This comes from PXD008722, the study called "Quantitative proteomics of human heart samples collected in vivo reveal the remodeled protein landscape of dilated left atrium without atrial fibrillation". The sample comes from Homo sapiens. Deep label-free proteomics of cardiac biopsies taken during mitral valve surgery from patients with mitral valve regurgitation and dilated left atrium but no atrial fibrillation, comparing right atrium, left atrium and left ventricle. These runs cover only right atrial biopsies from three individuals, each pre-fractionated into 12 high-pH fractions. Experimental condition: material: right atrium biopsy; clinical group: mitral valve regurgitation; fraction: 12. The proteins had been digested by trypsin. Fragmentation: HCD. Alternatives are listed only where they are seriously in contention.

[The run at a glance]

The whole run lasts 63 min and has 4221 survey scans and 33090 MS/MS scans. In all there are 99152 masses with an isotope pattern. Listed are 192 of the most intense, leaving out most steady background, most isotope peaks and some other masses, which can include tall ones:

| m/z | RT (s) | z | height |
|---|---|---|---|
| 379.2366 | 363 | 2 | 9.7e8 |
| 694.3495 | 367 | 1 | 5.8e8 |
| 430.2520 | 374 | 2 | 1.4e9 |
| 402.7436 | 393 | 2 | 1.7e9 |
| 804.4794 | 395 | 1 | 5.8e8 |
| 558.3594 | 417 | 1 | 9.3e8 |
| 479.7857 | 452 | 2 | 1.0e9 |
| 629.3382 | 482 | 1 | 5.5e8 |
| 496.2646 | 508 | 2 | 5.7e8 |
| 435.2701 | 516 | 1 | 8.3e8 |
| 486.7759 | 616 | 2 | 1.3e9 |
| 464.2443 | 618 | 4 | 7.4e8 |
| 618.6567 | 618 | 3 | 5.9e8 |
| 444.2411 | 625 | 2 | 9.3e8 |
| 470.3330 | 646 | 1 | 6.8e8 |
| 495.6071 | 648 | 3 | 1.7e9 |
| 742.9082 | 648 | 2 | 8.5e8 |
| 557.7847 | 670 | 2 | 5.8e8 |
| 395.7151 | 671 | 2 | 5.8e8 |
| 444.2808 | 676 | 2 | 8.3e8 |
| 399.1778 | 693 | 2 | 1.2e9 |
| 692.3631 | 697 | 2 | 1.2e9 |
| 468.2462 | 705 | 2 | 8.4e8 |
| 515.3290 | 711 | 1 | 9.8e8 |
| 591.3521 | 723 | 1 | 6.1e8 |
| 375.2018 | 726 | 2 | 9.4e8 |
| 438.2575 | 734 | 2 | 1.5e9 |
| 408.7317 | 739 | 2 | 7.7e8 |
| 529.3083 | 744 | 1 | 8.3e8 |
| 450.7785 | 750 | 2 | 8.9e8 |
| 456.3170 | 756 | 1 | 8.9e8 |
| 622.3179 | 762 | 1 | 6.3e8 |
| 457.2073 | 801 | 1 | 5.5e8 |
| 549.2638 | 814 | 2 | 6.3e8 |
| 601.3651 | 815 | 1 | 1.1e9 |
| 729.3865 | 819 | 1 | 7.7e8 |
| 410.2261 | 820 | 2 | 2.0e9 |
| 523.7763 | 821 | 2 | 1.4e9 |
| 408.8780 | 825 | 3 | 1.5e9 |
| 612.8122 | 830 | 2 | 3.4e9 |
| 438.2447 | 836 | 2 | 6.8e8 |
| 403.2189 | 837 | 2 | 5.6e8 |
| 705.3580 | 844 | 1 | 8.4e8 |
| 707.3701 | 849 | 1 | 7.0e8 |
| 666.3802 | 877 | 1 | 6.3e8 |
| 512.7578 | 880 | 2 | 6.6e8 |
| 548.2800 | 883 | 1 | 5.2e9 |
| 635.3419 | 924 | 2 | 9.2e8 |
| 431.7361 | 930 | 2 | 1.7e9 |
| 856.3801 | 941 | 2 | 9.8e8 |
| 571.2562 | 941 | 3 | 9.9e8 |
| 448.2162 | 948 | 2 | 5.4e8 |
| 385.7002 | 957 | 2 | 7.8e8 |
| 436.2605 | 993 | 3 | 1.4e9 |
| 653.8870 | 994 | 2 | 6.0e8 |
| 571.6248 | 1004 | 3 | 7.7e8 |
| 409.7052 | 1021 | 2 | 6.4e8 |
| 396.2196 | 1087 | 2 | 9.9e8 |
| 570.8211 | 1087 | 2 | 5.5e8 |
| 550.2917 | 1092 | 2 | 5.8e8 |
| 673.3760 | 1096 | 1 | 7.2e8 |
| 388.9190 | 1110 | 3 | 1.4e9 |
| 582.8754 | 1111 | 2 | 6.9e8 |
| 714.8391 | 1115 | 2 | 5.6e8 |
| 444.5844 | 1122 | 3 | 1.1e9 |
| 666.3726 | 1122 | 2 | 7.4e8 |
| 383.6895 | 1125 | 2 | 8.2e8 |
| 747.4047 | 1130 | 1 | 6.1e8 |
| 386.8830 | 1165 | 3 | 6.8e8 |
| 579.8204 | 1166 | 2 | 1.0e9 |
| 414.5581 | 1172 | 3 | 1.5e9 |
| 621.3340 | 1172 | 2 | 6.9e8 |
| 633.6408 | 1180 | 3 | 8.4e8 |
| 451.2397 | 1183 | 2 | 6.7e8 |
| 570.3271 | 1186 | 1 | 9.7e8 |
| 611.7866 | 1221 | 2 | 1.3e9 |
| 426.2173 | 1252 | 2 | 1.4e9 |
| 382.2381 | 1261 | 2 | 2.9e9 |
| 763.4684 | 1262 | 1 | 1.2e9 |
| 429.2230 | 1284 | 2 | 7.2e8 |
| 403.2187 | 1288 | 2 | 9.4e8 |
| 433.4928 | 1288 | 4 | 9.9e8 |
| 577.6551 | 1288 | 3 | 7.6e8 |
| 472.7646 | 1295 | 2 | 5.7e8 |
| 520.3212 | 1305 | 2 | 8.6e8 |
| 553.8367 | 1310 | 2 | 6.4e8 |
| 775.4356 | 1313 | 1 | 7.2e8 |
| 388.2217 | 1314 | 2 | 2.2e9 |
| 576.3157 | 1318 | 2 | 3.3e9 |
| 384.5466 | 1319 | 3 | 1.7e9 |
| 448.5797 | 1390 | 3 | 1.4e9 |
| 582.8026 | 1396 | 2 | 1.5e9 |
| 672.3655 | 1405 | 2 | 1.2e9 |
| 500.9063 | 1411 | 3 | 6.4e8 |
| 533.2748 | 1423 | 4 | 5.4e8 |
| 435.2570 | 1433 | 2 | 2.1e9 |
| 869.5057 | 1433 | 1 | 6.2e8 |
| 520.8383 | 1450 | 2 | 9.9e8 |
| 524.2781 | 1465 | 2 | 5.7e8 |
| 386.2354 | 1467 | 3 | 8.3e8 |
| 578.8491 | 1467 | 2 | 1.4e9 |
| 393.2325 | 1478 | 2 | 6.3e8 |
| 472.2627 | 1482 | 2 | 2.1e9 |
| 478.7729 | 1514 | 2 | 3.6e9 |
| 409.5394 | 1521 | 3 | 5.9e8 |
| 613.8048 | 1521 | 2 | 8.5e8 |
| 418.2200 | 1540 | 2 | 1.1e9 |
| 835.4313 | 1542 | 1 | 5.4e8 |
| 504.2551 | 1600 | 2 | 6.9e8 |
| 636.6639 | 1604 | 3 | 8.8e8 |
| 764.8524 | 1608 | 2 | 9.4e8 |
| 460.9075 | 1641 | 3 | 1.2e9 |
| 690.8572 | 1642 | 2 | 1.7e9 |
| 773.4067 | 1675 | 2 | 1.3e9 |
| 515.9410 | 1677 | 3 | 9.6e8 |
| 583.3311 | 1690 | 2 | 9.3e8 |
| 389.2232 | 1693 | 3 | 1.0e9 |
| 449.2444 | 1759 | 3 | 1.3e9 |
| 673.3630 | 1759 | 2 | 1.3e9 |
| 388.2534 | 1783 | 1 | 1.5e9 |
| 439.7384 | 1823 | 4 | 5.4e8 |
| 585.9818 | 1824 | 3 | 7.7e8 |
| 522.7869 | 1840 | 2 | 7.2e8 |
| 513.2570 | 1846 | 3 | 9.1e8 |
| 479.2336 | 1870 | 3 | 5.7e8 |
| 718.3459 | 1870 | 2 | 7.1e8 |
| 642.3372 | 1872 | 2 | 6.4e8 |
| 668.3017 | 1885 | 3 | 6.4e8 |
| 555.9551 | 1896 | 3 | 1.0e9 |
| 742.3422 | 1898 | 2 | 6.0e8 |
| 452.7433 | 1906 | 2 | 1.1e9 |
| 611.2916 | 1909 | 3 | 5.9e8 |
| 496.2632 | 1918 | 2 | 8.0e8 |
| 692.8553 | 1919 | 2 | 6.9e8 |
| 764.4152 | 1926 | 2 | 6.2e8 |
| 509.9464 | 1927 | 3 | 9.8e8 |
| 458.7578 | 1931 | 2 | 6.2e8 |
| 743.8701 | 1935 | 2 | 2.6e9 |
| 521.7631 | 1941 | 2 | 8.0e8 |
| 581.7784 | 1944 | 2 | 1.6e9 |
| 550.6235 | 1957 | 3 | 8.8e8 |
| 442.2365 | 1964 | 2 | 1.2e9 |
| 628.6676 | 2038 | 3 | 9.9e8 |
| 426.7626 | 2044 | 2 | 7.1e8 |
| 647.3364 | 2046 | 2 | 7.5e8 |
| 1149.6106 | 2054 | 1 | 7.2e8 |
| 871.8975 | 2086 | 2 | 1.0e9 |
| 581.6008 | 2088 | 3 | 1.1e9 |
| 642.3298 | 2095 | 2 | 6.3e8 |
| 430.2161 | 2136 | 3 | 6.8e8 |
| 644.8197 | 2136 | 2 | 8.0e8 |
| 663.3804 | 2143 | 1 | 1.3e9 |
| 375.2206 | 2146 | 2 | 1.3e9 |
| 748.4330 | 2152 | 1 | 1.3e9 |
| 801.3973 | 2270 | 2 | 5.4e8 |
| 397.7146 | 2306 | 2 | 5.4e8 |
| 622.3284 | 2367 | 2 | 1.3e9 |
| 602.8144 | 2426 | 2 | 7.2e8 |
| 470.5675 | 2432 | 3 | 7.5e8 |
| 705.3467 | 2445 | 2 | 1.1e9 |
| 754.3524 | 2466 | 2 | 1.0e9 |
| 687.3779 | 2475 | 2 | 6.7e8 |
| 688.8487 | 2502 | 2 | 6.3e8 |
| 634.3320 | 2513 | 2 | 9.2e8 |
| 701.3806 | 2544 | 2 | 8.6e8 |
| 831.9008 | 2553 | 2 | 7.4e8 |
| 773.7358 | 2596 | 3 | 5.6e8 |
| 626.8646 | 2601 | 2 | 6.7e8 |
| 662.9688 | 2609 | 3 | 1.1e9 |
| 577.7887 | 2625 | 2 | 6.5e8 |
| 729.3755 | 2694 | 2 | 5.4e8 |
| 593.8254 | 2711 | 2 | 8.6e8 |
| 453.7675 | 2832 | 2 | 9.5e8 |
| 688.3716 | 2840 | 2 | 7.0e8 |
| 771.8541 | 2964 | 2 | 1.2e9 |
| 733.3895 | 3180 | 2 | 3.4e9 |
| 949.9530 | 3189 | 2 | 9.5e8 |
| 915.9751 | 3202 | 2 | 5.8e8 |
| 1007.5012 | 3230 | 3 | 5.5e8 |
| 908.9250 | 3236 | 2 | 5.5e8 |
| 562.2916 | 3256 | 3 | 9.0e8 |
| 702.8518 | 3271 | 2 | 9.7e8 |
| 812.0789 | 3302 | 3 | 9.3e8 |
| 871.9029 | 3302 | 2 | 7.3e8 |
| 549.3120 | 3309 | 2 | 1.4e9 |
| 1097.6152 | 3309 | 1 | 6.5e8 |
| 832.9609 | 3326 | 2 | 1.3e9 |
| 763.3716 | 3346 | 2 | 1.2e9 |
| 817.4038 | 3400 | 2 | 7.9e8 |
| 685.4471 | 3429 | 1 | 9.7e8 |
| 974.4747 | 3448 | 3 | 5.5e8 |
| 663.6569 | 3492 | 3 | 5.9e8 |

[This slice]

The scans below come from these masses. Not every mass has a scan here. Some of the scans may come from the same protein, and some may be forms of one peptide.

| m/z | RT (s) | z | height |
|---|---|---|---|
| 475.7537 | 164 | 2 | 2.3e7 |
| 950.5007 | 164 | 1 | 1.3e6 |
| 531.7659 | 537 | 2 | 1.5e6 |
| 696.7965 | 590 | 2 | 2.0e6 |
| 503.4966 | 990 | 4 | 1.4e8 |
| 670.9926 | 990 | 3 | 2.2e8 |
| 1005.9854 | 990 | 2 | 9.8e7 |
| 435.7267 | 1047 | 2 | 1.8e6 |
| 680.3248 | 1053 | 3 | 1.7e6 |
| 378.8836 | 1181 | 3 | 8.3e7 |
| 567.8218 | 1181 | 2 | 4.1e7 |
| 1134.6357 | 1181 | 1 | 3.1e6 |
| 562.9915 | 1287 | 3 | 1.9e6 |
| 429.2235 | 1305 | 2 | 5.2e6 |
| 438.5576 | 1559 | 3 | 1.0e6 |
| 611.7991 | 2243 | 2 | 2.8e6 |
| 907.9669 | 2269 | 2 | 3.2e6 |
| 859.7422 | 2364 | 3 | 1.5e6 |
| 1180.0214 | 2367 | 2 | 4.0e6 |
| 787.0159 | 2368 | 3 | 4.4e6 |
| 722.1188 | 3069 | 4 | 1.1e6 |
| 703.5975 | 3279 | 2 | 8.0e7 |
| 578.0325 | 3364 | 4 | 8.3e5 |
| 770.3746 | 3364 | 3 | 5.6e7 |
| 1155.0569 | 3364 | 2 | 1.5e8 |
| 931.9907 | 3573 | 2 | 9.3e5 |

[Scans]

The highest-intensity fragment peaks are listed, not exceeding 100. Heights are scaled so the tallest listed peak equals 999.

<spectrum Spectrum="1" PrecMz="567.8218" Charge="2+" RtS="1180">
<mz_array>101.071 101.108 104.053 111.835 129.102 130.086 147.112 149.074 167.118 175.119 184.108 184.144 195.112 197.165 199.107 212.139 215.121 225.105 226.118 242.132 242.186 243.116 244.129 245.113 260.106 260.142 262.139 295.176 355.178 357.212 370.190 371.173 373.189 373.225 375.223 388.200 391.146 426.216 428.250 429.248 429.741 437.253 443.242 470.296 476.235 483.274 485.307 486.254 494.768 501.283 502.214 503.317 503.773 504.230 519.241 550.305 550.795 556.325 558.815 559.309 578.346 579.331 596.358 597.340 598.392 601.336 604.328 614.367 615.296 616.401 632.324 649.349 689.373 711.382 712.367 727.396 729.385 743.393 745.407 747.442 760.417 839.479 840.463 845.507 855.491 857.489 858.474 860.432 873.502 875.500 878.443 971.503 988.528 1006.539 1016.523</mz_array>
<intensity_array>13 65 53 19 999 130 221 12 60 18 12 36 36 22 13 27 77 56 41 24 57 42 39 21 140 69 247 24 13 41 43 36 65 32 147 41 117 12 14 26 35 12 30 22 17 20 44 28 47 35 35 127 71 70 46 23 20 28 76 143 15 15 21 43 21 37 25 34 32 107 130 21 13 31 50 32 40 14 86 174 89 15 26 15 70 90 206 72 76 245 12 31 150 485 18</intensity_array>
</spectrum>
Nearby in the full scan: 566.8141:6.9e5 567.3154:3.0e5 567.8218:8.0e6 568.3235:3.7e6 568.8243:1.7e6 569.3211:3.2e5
Labelled peaks: y1 +K 147.112, y2 +D 262.139, y3 +L 375.223, y4 +K 503.317, y5 +L 616.401, y6 +M 747.442, y7 +Q 875.500, y8 +M 1006.539, y8^2 503.773, b2 +KM 260.142, b3 +Q 388.200, b4 +M 519.241, b5 +L 632.324, b6 +K 760.417, b7 +L 873.502, b7^2 437.253, b8 +D 988.528, b8^2 494.768, y1-18 129.102, y1-17 130.086, y2-18 244.129, y2-17 245.113, y3-18 357.212, y4-18 485.307, y5-18 598.392, y7-18 857.489, y7-17 858.474, y7-18^2 429.248, y7-17^2 429.741, b2-18 242.132, b2-17 243.116, b3-18 370.190, b3-17 371.173, b4-17 502.214, b5-17 615.296, b6-17 743.393, b7-18 855.491, b7-18^2 428.250, b8-17 971.503, b8-17^2 486.254, a1 101.108, a5 604.328, a7 845.507, precursor-18^2 558.815, precursor-17^2 559.309, int LK 242.186, int MQ 260.106, int QML 373.189, int MLK 373.225, int MQM 391.146, int LKLD 470.296, int QMLK 501.283, int MQML 504.230, imm. Q 101.071, imm. M 104.053
Peptide call: KMQMLKLDK
Estimated probability: 99%
Source protein: Tropomyosin alpha-1 chain (TPM1, P09493) (or a close relative)

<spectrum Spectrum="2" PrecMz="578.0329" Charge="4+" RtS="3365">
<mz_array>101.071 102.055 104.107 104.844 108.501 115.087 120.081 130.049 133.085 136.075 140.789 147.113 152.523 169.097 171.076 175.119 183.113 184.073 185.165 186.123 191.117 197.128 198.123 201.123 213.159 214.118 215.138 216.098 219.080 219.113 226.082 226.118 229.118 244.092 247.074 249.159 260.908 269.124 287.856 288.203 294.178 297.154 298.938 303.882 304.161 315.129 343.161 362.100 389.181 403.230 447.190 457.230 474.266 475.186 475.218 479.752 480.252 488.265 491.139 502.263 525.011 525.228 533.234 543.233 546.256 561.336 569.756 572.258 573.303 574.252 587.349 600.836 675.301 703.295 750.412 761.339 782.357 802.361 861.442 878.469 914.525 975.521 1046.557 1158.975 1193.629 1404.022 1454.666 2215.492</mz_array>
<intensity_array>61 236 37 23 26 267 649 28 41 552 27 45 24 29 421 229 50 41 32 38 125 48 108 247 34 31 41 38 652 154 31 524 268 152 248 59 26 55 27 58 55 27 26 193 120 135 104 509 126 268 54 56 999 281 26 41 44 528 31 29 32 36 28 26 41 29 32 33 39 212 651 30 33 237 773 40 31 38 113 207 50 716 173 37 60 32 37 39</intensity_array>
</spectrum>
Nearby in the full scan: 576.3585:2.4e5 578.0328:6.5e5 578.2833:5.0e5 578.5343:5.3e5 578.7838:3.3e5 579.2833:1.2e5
Labelled peaks: y1 +R 175.119, y2 +E 304.161, y3 +V 403.230, y4 +A 474.266, y5 +L 587.349, y5^2 294.178, y6 +Y 750.412, y7 +Q 878.469, y8 +P 975.521, y8^2 488.265, y9 +A 1046.557, y10 +F 1193.629, b2 +DM 247.074, b3 +D 362.100, b4 +L 475.186, b5 +V 574.252, b6 +E 703.295, b7 +V 802.361, y7-17 861.442, y8-17^2 479.752, a2 219.080, a4 447.190, a5 546.256, a6 675.301, int AP 169.097, int LV-28 185.165, int VN-28 186.123, int AF-28 191.117, int PQ-28 198.123, int DL-28 201.123, int LV 213.159, int VN 214.118, int NE-28 216.098, int AF 219.113, int NE-18 226.082, int PQ 226.118, int DL 229.118, int NE 244.092, int APQ 297.154, int NEA 315.129, int EVN 343.161, int PQY 389.181, int DLVE 457.230, int PQYL 502.263, int PQYLA 573.303, imm. Q 101.071, imm. E 102.055, imm. F 120.081, imm. Y 136.075, y8-17^2 13C 480.252
Peptide call: DMDLVEVNEAFAPQYLAVER
Estimated probability: 99%
Source protein: 3-ketoacyl-CoA thiolase, mitochondrial (ACAA2, P42765)

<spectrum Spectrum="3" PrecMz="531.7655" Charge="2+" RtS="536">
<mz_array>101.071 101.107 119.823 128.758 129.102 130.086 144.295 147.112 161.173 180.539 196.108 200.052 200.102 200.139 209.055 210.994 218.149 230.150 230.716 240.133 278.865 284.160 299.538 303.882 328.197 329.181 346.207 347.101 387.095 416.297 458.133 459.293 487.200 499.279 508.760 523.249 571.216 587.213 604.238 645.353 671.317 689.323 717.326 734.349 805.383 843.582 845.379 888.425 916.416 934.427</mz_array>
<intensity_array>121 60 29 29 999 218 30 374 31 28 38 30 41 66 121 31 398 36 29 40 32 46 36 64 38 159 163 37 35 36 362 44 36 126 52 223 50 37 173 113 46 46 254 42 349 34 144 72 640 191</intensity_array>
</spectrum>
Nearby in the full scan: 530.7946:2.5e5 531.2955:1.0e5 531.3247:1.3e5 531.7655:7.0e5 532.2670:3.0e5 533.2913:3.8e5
Labelled peaks: y1 +K 147.112, y2 +A 218.149, y3 +Q 346.207, y4 +L 459.293, y4^2 230.150, y6 +DA 645.353, y7 +C(cam) 805.383, y8 +T(fo) 934.427, b5 604.238, b6 +L 717.326, b7 +Q 845.379, b8 +A 916.416, y1-18 129.102, y1-17 130.086, y2-18 200.139, y3-18 328.197, y3-17 329.181, b2-18 240.133, b5-17 587.213, a1 101.107, a6 689.323, a8 888.425, precursor-17^2 523.249, int QA 200.102, int C(cam)DA 347.101, imm. Q 101.071
Peptide call: KT(fo)C(cam)DALQAK
Estimated probability: 90%
Source protein: NAD(P) transhydrogenase, mitochondrial (NNT, Q13423)

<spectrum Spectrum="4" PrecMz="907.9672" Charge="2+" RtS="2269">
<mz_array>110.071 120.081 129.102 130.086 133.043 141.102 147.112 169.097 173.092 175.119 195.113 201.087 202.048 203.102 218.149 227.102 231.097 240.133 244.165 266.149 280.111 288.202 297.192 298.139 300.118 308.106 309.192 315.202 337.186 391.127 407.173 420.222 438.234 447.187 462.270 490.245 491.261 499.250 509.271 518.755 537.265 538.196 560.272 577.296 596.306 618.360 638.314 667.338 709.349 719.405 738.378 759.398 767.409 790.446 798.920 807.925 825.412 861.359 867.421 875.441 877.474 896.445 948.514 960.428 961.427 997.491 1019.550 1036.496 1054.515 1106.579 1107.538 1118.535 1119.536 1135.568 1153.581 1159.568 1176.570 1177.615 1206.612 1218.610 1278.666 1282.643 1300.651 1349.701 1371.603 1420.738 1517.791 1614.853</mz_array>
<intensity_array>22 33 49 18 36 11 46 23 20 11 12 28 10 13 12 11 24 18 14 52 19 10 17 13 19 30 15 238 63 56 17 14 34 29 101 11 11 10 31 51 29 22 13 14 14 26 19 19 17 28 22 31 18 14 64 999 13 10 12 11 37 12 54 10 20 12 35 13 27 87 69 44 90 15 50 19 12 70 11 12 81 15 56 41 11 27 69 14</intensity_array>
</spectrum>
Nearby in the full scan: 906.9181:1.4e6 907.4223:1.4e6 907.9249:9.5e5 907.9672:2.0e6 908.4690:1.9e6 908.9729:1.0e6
Labelled peaks: y1 +K 147.112, y2 +A 218.149, y3 +P 315.202, y4 +F 462.270, y6 +GV 618.360, y7 +T 719.405, y8 +A 790.446, y9 +S 877.474, y10 +A 948.514, y11 +A 1019.550, y12 +S 1106.579, y13 +A 1177.615, y14 +T 1278.666, y15 +A 1349.701, y16 +A 1420.738, y17 +P 1517.791, y17^2 759.398, y18 +P 1614.853, y18^2 807.925, b2 +AE 201.087, b3 +P 298.139, b6 +PAA 537.265, b7 +T 638.314, b8 +A 709.349, b10 +SA 867.421, y1-18 129.102, y1-17 130.086, y3-18 297.192, y18-18^2 798.920, a2 173.092, a6 509.271, int PA-28 141.102, int PA 169.097, int PP 195.113, int EP 227.102, int PAA 240.133, int PPA 266.149, int PPAA 337.186, int PPAAT 438.234, int PAATAS 499.250, imm. F 120.081
Peptide call: AEPPAATASAASATGVFPAK
Estimated probability: 99%
Source protein: Cardiotrophin-1 (CTF1, Q16619)

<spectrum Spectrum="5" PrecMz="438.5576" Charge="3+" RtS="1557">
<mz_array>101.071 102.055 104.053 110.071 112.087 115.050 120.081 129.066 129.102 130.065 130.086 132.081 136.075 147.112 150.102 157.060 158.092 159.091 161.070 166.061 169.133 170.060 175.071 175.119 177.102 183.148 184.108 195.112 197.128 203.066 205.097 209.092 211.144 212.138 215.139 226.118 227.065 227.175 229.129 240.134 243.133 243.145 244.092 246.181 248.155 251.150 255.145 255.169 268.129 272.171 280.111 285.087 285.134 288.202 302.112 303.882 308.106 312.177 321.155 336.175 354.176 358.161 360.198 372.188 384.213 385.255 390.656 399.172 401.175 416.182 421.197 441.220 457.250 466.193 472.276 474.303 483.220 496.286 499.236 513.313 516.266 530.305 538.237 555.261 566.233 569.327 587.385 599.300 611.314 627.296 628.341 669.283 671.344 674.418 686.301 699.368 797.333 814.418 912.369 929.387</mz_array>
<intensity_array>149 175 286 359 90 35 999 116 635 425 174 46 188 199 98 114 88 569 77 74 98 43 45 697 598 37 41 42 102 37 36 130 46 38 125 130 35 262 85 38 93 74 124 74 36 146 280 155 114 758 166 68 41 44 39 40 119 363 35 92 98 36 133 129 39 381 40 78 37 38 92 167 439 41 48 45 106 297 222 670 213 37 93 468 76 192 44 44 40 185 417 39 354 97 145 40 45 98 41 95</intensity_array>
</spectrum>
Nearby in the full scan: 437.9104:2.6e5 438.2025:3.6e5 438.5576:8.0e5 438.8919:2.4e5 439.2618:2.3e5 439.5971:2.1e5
Labelled peaks: y1 +R 175.119, y2 +P 272.171, y3 +L 385.255, y4 +Q 513.313, y5 +D 628.341, y6 +W 814.418, b2 +NK 243.145, b3 +E 372.188, b6^2 +QWD 401.175, y1-17 158.092, y2-17 255.145, y4-17 496.286, y5-17 611.314, b2-17 226.118, b3-18 354.176, b4-17 483.220, imm. Q 101.071, imm. E 102.055, imm. R-17 112.087, imm. W 159.091
Peptide call: NKEQWDQLPR
Estimated probability: 99%
Source protein: Ubiquitin conjugation factor E4 B (UBE4B, O95155)

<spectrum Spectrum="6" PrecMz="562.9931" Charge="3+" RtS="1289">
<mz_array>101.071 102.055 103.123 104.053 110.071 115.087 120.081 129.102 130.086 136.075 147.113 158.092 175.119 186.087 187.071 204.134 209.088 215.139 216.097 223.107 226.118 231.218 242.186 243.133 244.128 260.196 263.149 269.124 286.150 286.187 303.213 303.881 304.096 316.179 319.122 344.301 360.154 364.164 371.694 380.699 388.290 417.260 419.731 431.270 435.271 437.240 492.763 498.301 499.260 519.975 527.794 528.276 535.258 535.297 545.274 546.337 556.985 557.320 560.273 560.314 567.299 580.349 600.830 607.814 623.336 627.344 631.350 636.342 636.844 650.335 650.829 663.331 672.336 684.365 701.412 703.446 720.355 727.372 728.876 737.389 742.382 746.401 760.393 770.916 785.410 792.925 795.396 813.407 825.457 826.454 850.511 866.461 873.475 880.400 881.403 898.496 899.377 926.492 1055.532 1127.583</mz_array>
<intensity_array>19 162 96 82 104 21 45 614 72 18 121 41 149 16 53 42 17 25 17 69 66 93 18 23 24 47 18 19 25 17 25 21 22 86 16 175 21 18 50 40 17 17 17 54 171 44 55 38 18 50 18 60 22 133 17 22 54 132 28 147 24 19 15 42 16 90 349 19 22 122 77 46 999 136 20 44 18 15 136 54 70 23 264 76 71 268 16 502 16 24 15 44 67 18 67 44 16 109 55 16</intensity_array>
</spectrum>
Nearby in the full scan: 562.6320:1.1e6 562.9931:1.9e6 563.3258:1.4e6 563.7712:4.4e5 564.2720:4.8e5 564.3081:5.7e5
Labelled peaks: y1 +R 175.119, y2 +K 303.213, y3 +N 417.260, y5 +RQ 701.412, b5 631.350, b6 +E 760.393, b7 +L 873.475, y1-17 158.092, y2-17 286.187, b6-18 742.382, b10-17^2 627.344, b11-17^2 684.365, precursor-18^3 556.985, precursor-17^3 557.320, imm. Q 101.071, imm. E 102.055, imm. F 120.081
Peptide call: IQEFIELIRQNKR
Estimated probability: 50%
Source protein: E3 ubiquitin-protein transferase MAEA (MAEA, Q7L5Y9), if the peptide is right

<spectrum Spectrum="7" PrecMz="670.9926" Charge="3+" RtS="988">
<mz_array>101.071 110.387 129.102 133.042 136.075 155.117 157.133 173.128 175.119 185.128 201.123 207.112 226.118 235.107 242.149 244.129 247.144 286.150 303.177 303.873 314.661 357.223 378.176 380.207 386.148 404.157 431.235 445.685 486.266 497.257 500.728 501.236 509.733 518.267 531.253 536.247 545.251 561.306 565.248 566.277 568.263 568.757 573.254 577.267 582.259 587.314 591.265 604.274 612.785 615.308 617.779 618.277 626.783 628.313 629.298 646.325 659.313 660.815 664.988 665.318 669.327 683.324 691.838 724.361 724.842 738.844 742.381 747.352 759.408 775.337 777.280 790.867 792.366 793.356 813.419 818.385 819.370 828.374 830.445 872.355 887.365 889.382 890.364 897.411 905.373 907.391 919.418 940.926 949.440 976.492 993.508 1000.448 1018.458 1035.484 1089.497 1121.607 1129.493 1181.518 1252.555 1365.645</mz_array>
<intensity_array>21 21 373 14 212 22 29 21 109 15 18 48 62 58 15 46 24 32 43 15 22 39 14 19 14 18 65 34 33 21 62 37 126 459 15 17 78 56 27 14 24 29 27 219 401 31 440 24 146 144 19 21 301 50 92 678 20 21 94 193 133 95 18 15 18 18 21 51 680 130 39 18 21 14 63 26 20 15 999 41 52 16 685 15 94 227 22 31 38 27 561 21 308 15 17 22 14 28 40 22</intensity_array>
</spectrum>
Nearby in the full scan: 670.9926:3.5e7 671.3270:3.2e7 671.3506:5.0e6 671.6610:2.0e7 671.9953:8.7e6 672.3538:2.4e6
Labelled peaks: y1 +R 175.119, y2 +Q 303.177, y3 +Q 431.235, y4 +S 518.267, y5 +Q 646.325, y6 +L 759.408, y6^2 380.207, y7 +A 830.445, y8 +Y 993.508, y8^2 497.257, y9 +K 1121.607, y9^2 561.306, y15^2 949.440, b2 +IS 201.123, b3 +R 357.223, b4 +E 486.266, b5 +E 615.308, b6 +C(cam) 775.337, b7 +D 890.364, b7^2 445.685, b8 +K 1018.458, b8^2 509.733, b9 +Y 1181.518, b9^2 591.265, b10 +A 1252.555, b10^2 626.783, b11 +L 1365.645, b11^2 683.324, b12^2 +Q 747.352, b13^2 +S 790.867, y2-17 286.150, y4-17 501.236, y5-18 628.313, y5-17 629.298, y5-18^2 314.661, y6-17 742.381, y7-17 813.419, y13-17^2 819.370, y14-17^2 897.411, y15-17^2 940.926, b7-18 872.355, b8-18 1000.448, b8-18^2 500.728, b9-18^2 582.259, b10-18^2 617.779, b12-17^2 738.844, a2 173.128, a5 587.314, precursor-18^3 664.988, precursor-17^3 665.318, int AL-28 157.133, int AL 185.128, int YA-28 207.112, int YA 235.107, int LQ 242.149, int DK 244.129, int C(cam)DK 404.157, imm. Q 101.071, imm. C(cam) 133.042, imm. Y 136.075, b10-18^2 13C 618.277
Peptide call: ISREEC(cam)DKYALQSQQR
Estimated probability: 99%
Source protein: 3-ketoacyl-CoA thiolase, mitochondrial (ACAA2, P42765)

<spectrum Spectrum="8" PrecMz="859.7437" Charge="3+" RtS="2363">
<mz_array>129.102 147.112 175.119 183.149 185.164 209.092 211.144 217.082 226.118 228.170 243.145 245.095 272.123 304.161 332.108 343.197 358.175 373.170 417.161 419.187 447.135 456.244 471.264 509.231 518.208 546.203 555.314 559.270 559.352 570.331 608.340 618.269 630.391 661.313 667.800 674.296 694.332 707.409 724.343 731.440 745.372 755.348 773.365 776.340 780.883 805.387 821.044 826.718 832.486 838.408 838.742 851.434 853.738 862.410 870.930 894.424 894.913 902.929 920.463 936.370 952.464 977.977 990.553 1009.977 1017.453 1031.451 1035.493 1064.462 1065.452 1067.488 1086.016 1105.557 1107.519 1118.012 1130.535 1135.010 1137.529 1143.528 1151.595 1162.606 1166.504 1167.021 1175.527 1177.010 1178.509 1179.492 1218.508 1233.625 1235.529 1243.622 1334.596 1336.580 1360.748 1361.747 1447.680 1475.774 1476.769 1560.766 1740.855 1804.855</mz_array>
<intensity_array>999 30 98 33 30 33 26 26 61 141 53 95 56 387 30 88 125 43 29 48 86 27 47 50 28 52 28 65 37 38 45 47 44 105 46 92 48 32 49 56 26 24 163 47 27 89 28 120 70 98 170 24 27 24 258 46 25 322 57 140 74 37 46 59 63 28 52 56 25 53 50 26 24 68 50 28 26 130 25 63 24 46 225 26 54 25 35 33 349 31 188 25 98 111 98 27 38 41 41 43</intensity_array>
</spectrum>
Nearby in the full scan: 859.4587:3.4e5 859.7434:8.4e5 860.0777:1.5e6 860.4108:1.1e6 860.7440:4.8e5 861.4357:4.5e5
Labelled peaks: y1 +R 175.119, y2 +E 304.161, y3 +D 419.187, y5 +LE 661.313, y6 +D 776.340, y7 +C(cam) 936.370, y8 +K 1064.462, y9 +N 1178.509, y10 +G 1235.529, y10^2 618.269, y11 +V 1334.596, y11^2 667.800, y12 +L 1447.680, y12^2 724.343, y13 +I 1560.766, y13^2 780.883, y15 +PM(ox) 1804.855, y15^2 902.929, y16^2 +V 952.464, y17^2 +D 1009.977, y18^2 +D 1067.488, y19^2 +T 1118.012, y20^2 +D 1175.527, y21^3 +K 826.718, b2 +VK 228.170, b3 +D 343.197, b5 +TD 559.270, b6 +D 674.296, b7 +V 773.365, b9 +PM(ox) 1017.453, b9^2 509.231, b10 +I 1130.535, b11 +L 1243.622, b20^2 1137.529, y10-17 1218.508, y15-64 1740.855, y15-64^2 870.930, y15-17^2 894.424, y16-64^2 920.463, y17-64^2 977.977, y18-64^2 1035.493, y19-64^2 1086.016, y20-64^2 1143.528, y20-17^2 1167.021, b2-17 211.144, b7-18 755.348, a7 745.372, precursor-64^3 838.408, precursor-18^3 853.738, int DT 217.082, int NK 243.145, int PM(ox) 245.095, int DTD 332.108, int DTDD 447.135, int PM(ox)IL 471.264, int PM(ox)ILV 570.331, precursor-64^3 13C 838.742
Peptide call: VKDTDDVPM(ox)ILVGNKC(cam)DLEDER
Estimated probability: 99%
Source protein: Ras-related protein Rap-1b (RAP1B, P61224) (or a close relative)

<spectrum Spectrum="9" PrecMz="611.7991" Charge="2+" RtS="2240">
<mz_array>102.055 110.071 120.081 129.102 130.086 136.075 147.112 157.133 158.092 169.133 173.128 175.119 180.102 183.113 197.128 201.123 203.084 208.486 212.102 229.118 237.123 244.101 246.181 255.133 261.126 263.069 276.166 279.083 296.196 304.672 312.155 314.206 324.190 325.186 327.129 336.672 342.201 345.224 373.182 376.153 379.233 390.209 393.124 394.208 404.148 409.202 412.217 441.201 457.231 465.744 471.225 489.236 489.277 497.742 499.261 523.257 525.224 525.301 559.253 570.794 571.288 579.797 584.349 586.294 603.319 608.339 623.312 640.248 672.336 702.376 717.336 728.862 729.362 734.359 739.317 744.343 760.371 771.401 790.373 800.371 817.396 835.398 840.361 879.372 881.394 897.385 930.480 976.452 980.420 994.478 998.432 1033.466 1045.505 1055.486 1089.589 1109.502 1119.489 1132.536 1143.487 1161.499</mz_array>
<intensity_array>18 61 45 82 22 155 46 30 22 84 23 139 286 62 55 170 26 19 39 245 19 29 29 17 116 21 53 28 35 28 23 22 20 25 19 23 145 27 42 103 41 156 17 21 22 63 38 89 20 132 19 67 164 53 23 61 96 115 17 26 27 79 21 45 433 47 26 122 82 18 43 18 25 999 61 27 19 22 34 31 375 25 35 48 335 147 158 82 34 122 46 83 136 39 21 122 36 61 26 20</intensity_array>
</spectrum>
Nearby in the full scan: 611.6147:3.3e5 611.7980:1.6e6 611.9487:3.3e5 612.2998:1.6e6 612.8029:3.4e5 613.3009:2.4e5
Labelled peaks: y1 +R 175.119, y2 +T 276.166, y3 +N 390.209, y4 +V 489.277, y5 +N 603.319, y6 +M 734.359, y7 +M(ox) 881.394, y7^2 441.201, y8 +L 994.478, y8^2 497.742, y9 +D 1109.502, b2 +LD 229.118, b3 +L 342.201, b4 +M(ox) 489.236, y1-17 158.092, y3-17 373.182, y5-17 586.294, y6-17 717.336, y7-64 817.396, y7-64^2 409.202, y8-64 930.480, y8-64^2 465.744, y9-64 1045.505, b3-18 324.190, b4-18 471.225, a2 201.123, a3 314.206, precursor-64^2 579.797, int LM(ox) 261.126, int M(ox)M 279.083, int DLM(ox) 376.153, int M(ox)MN 393.124
Peptide call: LDLM(ox)MNVNTR
Estimated probability: 99%
Source protein: Hydroxysteroid dehydrogenase-like protein 2 (HSDL2, Q6YN16)

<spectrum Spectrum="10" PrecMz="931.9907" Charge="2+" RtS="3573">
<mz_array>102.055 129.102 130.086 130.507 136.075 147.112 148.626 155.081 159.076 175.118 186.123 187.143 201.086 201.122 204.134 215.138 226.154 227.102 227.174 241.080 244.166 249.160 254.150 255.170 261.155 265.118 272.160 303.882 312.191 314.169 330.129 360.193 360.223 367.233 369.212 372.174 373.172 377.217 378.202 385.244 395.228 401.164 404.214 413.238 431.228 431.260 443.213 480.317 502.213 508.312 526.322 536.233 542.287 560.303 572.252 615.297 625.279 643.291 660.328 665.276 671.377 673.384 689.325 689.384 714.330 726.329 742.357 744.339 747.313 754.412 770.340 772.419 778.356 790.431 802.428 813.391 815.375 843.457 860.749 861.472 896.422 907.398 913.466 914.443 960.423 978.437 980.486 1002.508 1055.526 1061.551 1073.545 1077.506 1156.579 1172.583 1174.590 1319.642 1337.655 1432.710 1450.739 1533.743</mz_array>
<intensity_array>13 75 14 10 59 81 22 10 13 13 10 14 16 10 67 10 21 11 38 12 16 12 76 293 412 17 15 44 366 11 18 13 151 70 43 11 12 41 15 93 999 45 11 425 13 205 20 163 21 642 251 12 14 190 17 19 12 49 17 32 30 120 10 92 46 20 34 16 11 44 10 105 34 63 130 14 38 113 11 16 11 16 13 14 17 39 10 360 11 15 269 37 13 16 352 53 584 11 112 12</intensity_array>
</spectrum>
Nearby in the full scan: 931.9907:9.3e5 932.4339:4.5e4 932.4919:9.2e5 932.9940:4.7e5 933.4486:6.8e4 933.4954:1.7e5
Labelled peaks: y1 +K 147.112, y2 +G 204.134, y3 +G 261.155, y4 +V 360.223, y5 +A 431.260, y6 +E 560.303, y7 +I 673.384, y8 +E 802.428, y10 +AE 1002.508, y11 +A 1073.545, y12 +T 1174.590, y13 +Y 1337.655, y14 +I 1450.739, b2 +(fo)-LL 255.170, b3 +G 312.191, b4 +T 413.238, b5 +I 526.322, b6 +Y 689.384, b7 +T 790.431, b8 +A 861.472, b10 +AE 1061.551, b13 +EIE 1432.710, y1-18 129.102, y1-17 130.086, y2-18 186.123, y6-18 542.287, y9-18 913.466, y9-17 914.443, y11-18 1055.526, y12-18 1156.579, y13-18 1319.642, y13-18^2 660.328, b4-18 395.228, b5-18 508.312, b6-18 671.377, b7-18 772.419, b8-18 843.457, b11-18 1172.583, a2 227.174, a4 385.244, int GT 159.076, int TI-28 187.143, int AE 201.086, int TI 215.138, int LGT-18 254.150, int YT 265.118, int LGT 272.160, int IEA 314.169, int AEE 330.129, int TIY-18 360.193, int EEI 372.174, int TAAE 373.172, int TIY 378.202, int AAEE 401.164, int AEEI 443.213, imm. E 102.055, imm. Y 136.075
Peptide call: (fo)-LLGTIYTAAEEIEAVGGK
Estimated probability: 90%
Source protein: Hydroxysteroid dehydrogenase-like protein 2 (HSDL2, Q6YN16)

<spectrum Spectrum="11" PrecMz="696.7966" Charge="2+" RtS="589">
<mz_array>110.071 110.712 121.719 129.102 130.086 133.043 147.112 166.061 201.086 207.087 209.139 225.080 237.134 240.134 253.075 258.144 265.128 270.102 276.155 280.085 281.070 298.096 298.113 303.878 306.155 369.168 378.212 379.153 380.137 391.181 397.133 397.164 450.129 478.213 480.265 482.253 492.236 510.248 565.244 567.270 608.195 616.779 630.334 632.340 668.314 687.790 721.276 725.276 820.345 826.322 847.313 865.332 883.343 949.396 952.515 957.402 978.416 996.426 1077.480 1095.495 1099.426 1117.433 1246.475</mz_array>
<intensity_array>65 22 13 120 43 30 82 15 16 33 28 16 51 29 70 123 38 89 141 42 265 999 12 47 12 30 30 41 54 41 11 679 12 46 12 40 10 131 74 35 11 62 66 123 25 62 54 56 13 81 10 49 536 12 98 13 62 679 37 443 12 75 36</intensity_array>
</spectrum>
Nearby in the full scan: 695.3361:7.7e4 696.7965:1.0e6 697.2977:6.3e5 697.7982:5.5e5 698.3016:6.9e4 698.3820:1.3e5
Labelled peaks: y1 +K 147.112, y2 +E 276.155, y3 +D 391.181, y4 +S 478.213, y5 +S 565.244, y6 +C(cam) 725.276, y7 +T 826.322, y8 +G 883.343, y9 +I 996.426, y10 +V 1095.495, y11^2 +H 616.779, b2 +C(cam)H 298.096, b3 +V 397.164, b4 +I 510.248, b5 +G 567.270, b6 +T 668.314, b10 1117.433, b11 +E 1246.475, y1-18 129.102, y1-17 130.086, y2-18 258.144, y8-18 865.332, y9-18 978.416, y10-18 1077.480, b2-18 280.085, b3-18 379.153, b4-18 492.236, b10-18 1099.426, a1 133.043, a2 270.102, a3 369.168, a4 482.253, precursor-18^2 687.790, int HV-28 209.139, int HV 237.134, int C(cam)SSD 450.129, imm. H 110.071
Peptide call: C(cam)HVIGTC(cam)SSDEK
Estimated probability: 99%
Source protein: Prostaglandin reductase 3 (PTGR3, Q8N4Q0)

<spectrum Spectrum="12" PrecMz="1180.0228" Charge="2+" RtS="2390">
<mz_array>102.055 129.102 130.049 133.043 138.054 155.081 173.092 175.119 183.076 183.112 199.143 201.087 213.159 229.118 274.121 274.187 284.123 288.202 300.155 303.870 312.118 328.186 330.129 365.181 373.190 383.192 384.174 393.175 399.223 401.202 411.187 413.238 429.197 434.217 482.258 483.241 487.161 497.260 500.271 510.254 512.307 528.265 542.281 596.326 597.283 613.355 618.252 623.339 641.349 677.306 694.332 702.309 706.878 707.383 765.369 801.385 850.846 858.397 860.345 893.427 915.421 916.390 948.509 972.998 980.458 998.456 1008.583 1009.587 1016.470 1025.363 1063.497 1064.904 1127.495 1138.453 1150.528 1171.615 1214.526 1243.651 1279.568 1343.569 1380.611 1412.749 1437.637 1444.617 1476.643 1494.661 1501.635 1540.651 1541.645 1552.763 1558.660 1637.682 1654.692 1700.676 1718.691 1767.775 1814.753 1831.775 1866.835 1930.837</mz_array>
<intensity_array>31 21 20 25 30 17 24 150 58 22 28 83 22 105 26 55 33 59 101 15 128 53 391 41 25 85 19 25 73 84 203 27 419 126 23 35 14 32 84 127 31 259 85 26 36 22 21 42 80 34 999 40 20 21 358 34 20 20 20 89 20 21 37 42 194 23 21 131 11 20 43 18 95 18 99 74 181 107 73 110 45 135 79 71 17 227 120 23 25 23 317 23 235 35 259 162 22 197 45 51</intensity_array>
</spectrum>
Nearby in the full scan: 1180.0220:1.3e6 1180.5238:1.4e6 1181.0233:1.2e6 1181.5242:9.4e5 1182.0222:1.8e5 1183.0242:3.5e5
Labelled peaks: y1 +R 175.119, y2 +V 274.187, y3 +C(cam) 434.217, y4 +Y 597.283, y5 +P 694.332, y6 +A 765.369, y7 +Q 893.427, y8 +S 980.458, y9 +M(ox) 1127.495, y10 +S 1214.526, y11 +E 1343.569, y12 +T 1444.617, y13 +G 1501.635, y14 +G 1558.660, y15 +C(cam) 1718.691, y16 +L 1831.775, y16^2 916.390, y17 +V 1930.837, b2 +EA 201.087, b3 +E 330.129, b4 +V 429.197, b5 +V 528.265, b6 +L 641.349, b7 +C(cam) 801.385, b8 +G 858.397, b9 +G 915.421, b10 +T 1016.470, y5-17 677.306, y9-64 1063.497, y10-64 1150.528, y11-64 1279.568, y12-64 1380.611, y13-64 1437.637, y14-64 1494.661, y14-18 1540.651, y14-17 1541.645, y15-64 1654.692, y15-18 1700.676, y15-18^2 850.846, y16-64 1767.775, y16-17 1814.753, y17-64 1866.835, b2-18 183.076, b3-18 312.118, b4-18 411.187, b5-18 510.254, b6-18 623.339, b10-18 998.456, a1 102.055, a2 173.092, a4 401.202, a5 500.271, a6 613.355, int VV 199.143, int VL 213.159, int EV 229.118, int LC(cam) 274.121, int AEV 300.155, int EVV 328.186, int VLC(cam) 373.190, int AEVV 399.223, imm. C(cam) 133.043
Peptide call: EAEVVLC(cam)GGTESM(ox)SQAPYC(cam)VR
Estimated probability: 99%
Source protein: 3-ketoacyl-CoA thiolase, mitochondrial (ACAA2, P42765)

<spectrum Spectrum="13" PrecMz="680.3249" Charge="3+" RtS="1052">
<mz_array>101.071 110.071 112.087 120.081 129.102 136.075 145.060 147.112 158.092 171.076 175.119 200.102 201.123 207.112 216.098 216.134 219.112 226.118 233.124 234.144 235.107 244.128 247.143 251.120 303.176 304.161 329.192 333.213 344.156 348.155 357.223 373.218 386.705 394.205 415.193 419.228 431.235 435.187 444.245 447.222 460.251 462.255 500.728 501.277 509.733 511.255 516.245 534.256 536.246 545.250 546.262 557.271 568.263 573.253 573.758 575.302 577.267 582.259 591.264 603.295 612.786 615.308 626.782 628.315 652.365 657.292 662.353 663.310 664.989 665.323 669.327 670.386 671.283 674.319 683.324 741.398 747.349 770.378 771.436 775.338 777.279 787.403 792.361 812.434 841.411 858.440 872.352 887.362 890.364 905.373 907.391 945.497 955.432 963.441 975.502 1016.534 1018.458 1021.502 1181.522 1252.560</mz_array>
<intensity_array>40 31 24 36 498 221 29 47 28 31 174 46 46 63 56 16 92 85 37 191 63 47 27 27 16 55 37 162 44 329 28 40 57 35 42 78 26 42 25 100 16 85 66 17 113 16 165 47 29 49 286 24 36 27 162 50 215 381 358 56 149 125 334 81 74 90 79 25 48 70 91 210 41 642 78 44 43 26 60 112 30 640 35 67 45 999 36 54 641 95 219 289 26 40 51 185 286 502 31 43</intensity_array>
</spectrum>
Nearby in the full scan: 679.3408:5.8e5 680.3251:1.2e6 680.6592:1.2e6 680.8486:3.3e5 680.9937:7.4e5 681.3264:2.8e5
Against scan 7, this peptide measures about 28.00 Da heavier. Recurring here: that scan's b9^2, b10, b10^2, b11^2, b12^2, y1, y2 and y3. Moved by the same mass, divided by the ion's charge: that scan's y4 to 546.262, y5 to 674.319, y6 to 787.403, y6^2 to 394.205, y7 to 858.440.
Labelled peaks: y1 +R 175.119, y2 +Q 303.176, y3 +Q 431.235, y4 +S(fo) 546.262, y5 +Q 674.319, y6 +L 787.403, y6^2 394.205, y7 +A 858.440, y8 +Y 1021.502, y8^2 511.255, y9^2 +K 575.302, y15^2 963.441, b2 +IS 201.123, b3 +R 357.223, b5 +EE 615.308, b6 +C(cam) 775.338, b7 +D 890.364, b8 +K 1018.458, b8^2 509.733, b9 +Y 1181.522, b9^2 591.264, b10 +A 1252.560, b10^2 626.782, b11^2 +L 683.324, b12^2 +Q 747.349, y1-17 158.092, y5-17 657.292, y6-17 770.378, y7-17 841.411, b7-18 872.352, b8-18^2 500.728, b9-18^2 582.259, int YA-28 207.112, int DK-28 216.134, int YA 235.107, int DK 244.128, int REE 415.193, imm. Q 101.071, imm. R-17 112.087, imm. Y 136.075
Peptide call: ISREEC(cam)DKYALQS(fo)QQR
Estimated probability: 90%
Source protein: 3-ketoacyl-CoA thiolase, mitochondrial (ACAA2, P42765)

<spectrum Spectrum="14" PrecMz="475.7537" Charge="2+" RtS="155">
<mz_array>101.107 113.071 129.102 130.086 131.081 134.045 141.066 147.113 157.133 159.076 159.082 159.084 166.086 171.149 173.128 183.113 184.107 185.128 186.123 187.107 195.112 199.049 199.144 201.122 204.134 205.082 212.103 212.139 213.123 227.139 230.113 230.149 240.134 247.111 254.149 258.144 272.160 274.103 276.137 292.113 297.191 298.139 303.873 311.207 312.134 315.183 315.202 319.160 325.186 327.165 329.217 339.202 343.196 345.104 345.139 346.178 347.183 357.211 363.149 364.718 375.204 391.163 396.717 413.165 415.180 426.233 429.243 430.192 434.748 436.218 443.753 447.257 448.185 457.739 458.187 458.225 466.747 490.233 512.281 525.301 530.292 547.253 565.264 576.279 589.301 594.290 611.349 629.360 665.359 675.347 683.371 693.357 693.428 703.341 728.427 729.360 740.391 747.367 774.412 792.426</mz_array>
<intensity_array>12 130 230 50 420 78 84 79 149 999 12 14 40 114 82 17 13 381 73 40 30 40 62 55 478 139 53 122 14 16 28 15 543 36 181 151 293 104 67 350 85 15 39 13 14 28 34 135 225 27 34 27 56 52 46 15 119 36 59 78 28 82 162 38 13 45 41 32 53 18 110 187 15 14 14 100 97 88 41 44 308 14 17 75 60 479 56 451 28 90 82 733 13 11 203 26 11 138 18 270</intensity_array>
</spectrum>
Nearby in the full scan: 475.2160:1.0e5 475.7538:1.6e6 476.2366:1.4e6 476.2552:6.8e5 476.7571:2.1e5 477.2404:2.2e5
Labelled peaks: y1 +K 147.113, y2 +G 204.134, y3 +D 319.160, y4 +K 447.257, y5 +M(ox) 594.290, y6 +V 693.357, y6^2 347.183, y7 +V 792.426, y7^2 396.717, b2 +GT 159.076, b3 +V 258.144, b4 +V 357.211, b7 +M(ox)KD 747.367, y1-18 129.102, y1-17 130.086, y2-18 186.123, y2-17 187.107, y4-18 429.243, y5-64 530.292, y5-18 576.279, y6-64 629.360, y6-18 675.347, y6-64^2 315.183, y7-64 728.427, y7-18 774.412, y7-64^2 364.718, b2-18 141.066, b3-18 240.134, b4-18 339.202, b7-64 683.371, b7-18 729.360, b8-64 740.391, a2 131.081, a3 230.149, a4 329.217, precursor-64^2 443.753, precursor-18^2 466.747, int VV-28 171.149, int TV-28 173.128, int TV-18 183.113, int VV 199.144, int TV 201.122, int VM(ox) 247.111, int M(ox)K 276.137, int VVM(ox) 346.178, int VM(ox)K 375.204, int M(ox)KD 391.163, int M(ox)KDG 448.185, int VM(ox)KD 490.233, imm. K 101.107
Peptide call: GTVVM(ox)KDGK
Estimated probability: 99%
Source protein: NAD(P) transhydrogenase, mitochondrial (NNT, Q13423)

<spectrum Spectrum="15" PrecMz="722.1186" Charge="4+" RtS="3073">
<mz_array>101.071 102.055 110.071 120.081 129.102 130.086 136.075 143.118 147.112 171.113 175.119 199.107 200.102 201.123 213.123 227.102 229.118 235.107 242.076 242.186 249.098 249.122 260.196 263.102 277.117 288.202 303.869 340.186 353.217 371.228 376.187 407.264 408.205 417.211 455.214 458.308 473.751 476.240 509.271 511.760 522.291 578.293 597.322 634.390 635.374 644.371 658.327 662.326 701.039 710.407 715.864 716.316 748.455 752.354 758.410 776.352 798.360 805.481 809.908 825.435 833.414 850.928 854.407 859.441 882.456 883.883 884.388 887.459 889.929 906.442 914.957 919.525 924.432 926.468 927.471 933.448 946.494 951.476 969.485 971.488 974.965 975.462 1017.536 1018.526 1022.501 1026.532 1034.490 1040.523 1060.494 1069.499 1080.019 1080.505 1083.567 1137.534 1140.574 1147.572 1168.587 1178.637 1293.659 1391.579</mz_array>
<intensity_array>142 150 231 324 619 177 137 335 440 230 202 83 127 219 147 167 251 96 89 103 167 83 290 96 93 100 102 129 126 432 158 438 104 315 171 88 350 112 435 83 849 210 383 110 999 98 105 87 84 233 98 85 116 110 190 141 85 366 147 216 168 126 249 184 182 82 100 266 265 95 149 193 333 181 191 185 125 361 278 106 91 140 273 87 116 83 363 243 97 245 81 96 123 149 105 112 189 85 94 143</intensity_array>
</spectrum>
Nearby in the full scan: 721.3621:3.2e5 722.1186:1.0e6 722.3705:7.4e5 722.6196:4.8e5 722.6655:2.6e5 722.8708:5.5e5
Labelled peaks: y1 +K 147.112, y2 +I 260.196, y3 +F 407.264, y4 +N(deam) 522.291, y5 +I 635.374, y6 +L 748.455, y7 +G 805.481, y8 +N 919.525, y11 +AST 1178.637, y12 +D 1293.659, y13^2 +H 715.864, y15^2 +TS 809.908, y16^2 +V 859.441, b2 +KI 242.186, b3 +E 371.228, b5 +PE 597.322, b6 +L 710.407, b7 +D 825.435, b8 +G 882.456, b9 +S 969.485, b10 +A 1040.523, b11 +Q 1168.587, b16^2 854.407, b17^2 +A 889.929, b18^2 +S 933.448, b21^2 +TNG 1069.499, y1-18 129.102, y1-17 130.086, y16-17^2 850.928, y17-17^2 914.957, y21-17^2 1080.019, b3-18 353.217, b9-18 951.476, b9-18^2 476.240, b10-18^2 511.760, b18-18^2 924.432, b19-18^2 974.965, b19-17^2 975.462, b21-18^2 1060.494, int GL-28 143.118, int GL 171.113, int EP-28 199.107, int AQ 200.102, int VT 201.123, int EP 227.102, int LD 229.118, int N(deam)F-28 235.107, int N(deam)F 263.102, int IEP 340.186, int IN(deam)F 376.187, int PELD 455.214, imm. Q 101.071, imm. E 102.055, imm. H 110.071, imm. F 120.081
Peptide call: KIEPELDGSAQVTSHDASTNGLIN(deam)FIK
Estimated probability: 99%
Source protein: Glucose-6-phosphate isomerase (GPI, P06744)

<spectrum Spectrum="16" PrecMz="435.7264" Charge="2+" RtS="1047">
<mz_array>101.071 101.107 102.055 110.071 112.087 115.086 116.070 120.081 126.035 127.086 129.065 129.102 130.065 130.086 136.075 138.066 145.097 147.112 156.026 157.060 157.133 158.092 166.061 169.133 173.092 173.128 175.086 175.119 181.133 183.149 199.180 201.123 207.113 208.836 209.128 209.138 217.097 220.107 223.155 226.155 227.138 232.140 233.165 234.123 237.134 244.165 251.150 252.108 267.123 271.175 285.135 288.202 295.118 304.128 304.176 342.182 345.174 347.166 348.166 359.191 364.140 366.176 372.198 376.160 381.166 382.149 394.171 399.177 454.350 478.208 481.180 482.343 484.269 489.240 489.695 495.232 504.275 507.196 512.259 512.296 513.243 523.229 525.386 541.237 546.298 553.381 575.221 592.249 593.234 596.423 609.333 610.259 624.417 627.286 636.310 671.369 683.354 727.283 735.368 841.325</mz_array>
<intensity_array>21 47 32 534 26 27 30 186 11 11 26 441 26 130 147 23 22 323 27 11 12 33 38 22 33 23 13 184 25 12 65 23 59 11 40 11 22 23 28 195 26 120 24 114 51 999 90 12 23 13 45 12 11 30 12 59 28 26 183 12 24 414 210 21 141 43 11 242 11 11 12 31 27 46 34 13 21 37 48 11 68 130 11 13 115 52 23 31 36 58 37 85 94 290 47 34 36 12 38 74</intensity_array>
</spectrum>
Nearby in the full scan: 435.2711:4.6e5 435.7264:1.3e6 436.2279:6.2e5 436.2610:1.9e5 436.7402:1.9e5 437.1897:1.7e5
Labelled peaks: y1 +K 147.112, y2 +P 244.165, y3 +D 359.191, y5 +HL 609.333, b3 +NFH 399.177, b4 +L 512.259, b5 +D 627.286, y1-18 129.102, y1-17 130.086, y2-18 226.155, y2-17 227.138, b3-18 381.166, b3-17 382.149, b4-17 495.232, b5-17 610.259, a2 234.123, int HL-28 223.155, int HL 251.150, int FH 285.135, int HLD 366.176, int FHLD 513.243, imm. K 101.107, imm. H 110.071, imm. F 120.081
Peptide call: NFHLDPK
Estimated probability: 95%
Source protein: Rho guanine nucleotide exchange factor 17 (ARHGEF17, Q96PE2)
Apparently also in the isolation window: RVLIAAHGNSLR [z=3] - y1 175.119, y2 288.202, b4 482.343, y5 546.298, b5 553.381, b6 624.417, y6 683.354

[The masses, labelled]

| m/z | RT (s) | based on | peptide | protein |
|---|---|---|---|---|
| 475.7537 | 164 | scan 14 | GTVVM(ox)KDGK | NNT |
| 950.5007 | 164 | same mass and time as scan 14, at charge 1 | GTVVM(ox)KDGK | NNT |
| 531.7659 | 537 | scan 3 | KT(fo)C(cam)DALQAK | NNT |
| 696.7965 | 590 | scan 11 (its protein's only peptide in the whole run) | C(cam)HVIGTC(cam)SSDEK | PTGR3 (rests on one peptide) |
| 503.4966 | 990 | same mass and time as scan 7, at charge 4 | ISREEC(cam)DKYALQSQQR | ACAA2 |
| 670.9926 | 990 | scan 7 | ISREEC(cam)DKYALQSQQR | ACAA2 |
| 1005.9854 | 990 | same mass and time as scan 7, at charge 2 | ISREEC(cam)DKYALQSQQR | ACAA2 |
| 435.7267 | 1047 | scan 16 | NFHLDPK | ARHGEF17 |
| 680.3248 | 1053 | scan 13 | ISREEC(cam)DKYALQS(fo)QQR | ACAA2 |
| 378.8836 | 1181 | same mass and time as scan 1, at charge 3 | KMQMLKLDK | TPM1 (or a close relative) |
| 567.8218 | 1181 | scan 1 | KMQMLKLDK | TPM1 (or a close relative) |
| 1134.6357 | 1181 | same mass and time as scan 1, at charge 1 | KMQMLKLDK | TPM1 (or a close relative) |
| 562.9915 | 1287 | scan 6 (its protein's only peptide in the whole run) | IQEFIELIRQNKR (uncertain) | MAEA, if the peptide is right (rests on one peptide) |
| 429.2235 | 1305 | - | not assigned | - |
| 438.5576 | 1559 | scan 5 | NKEQWDQLPR | UBE4B |
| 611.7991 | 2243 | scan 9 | LDLM(ox)MNVNTR | HSDL2 |
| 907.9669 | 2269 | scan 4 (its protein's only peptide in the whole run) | AEPPAATASAASATGVFPAK | CTF1 (rests on one peptide) |
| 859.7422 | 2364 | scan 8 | VKDTDDVPM(ox)ILVGNKC(cam)DLEDER | RAP1B (or a close relative) |
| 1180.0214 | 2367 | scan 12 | EAEVVLC(cam)GGTESM(ox)SQAPYC(cam)VR | ACAA2 |
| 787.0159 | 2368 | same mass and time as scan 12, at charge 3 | EAEVVLC(cam)GGTESM(ox)SQAPYC(cam)VR | ACAA2 |
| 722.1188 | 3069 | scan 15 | KIEPELDGSAQVTSHDASTNGLIN(deam)FIK | GPI |
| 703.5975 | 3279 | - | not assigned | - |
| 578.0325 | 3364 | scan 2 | DMDLVEVNEAFAPQYLAVER | ACAA2 |
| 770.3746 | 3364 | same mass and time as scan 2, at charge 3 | DMDLVEVNEAFAPQYLAVER | ACAA2 |
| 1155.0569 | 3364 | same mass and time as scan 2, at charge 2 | DMDLVEVNEAFAPQYLAVER | ACAA2 |
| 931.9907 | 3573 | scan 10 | (fo)-LLGTIYTAAEEIEAVGGK | HSDL2 |

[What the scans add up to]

- Scans 2, 7, 12 and 13: 3 peptides of 3-ketoacyl-CoA thiolase, mitochondrial (ACAA2, P42765). These scans cover residues 110-130, 174-189 and 313-332 of its 397 residues.
- Scans 3 and 14: 2 peptides of NAD(P) transhydrogenase, mitochondrial (NNT, Q13423). These scans cover residues 425-433 and 1071-1079 of its 1086 residues.
- Scans 9 and 10: 2 peptides of Hydroxysteroid dehydrogenase-like protein 2 (HSDL2, Q6YN16). These scans cover residues 50-67 and 118-127 of its 418 residues.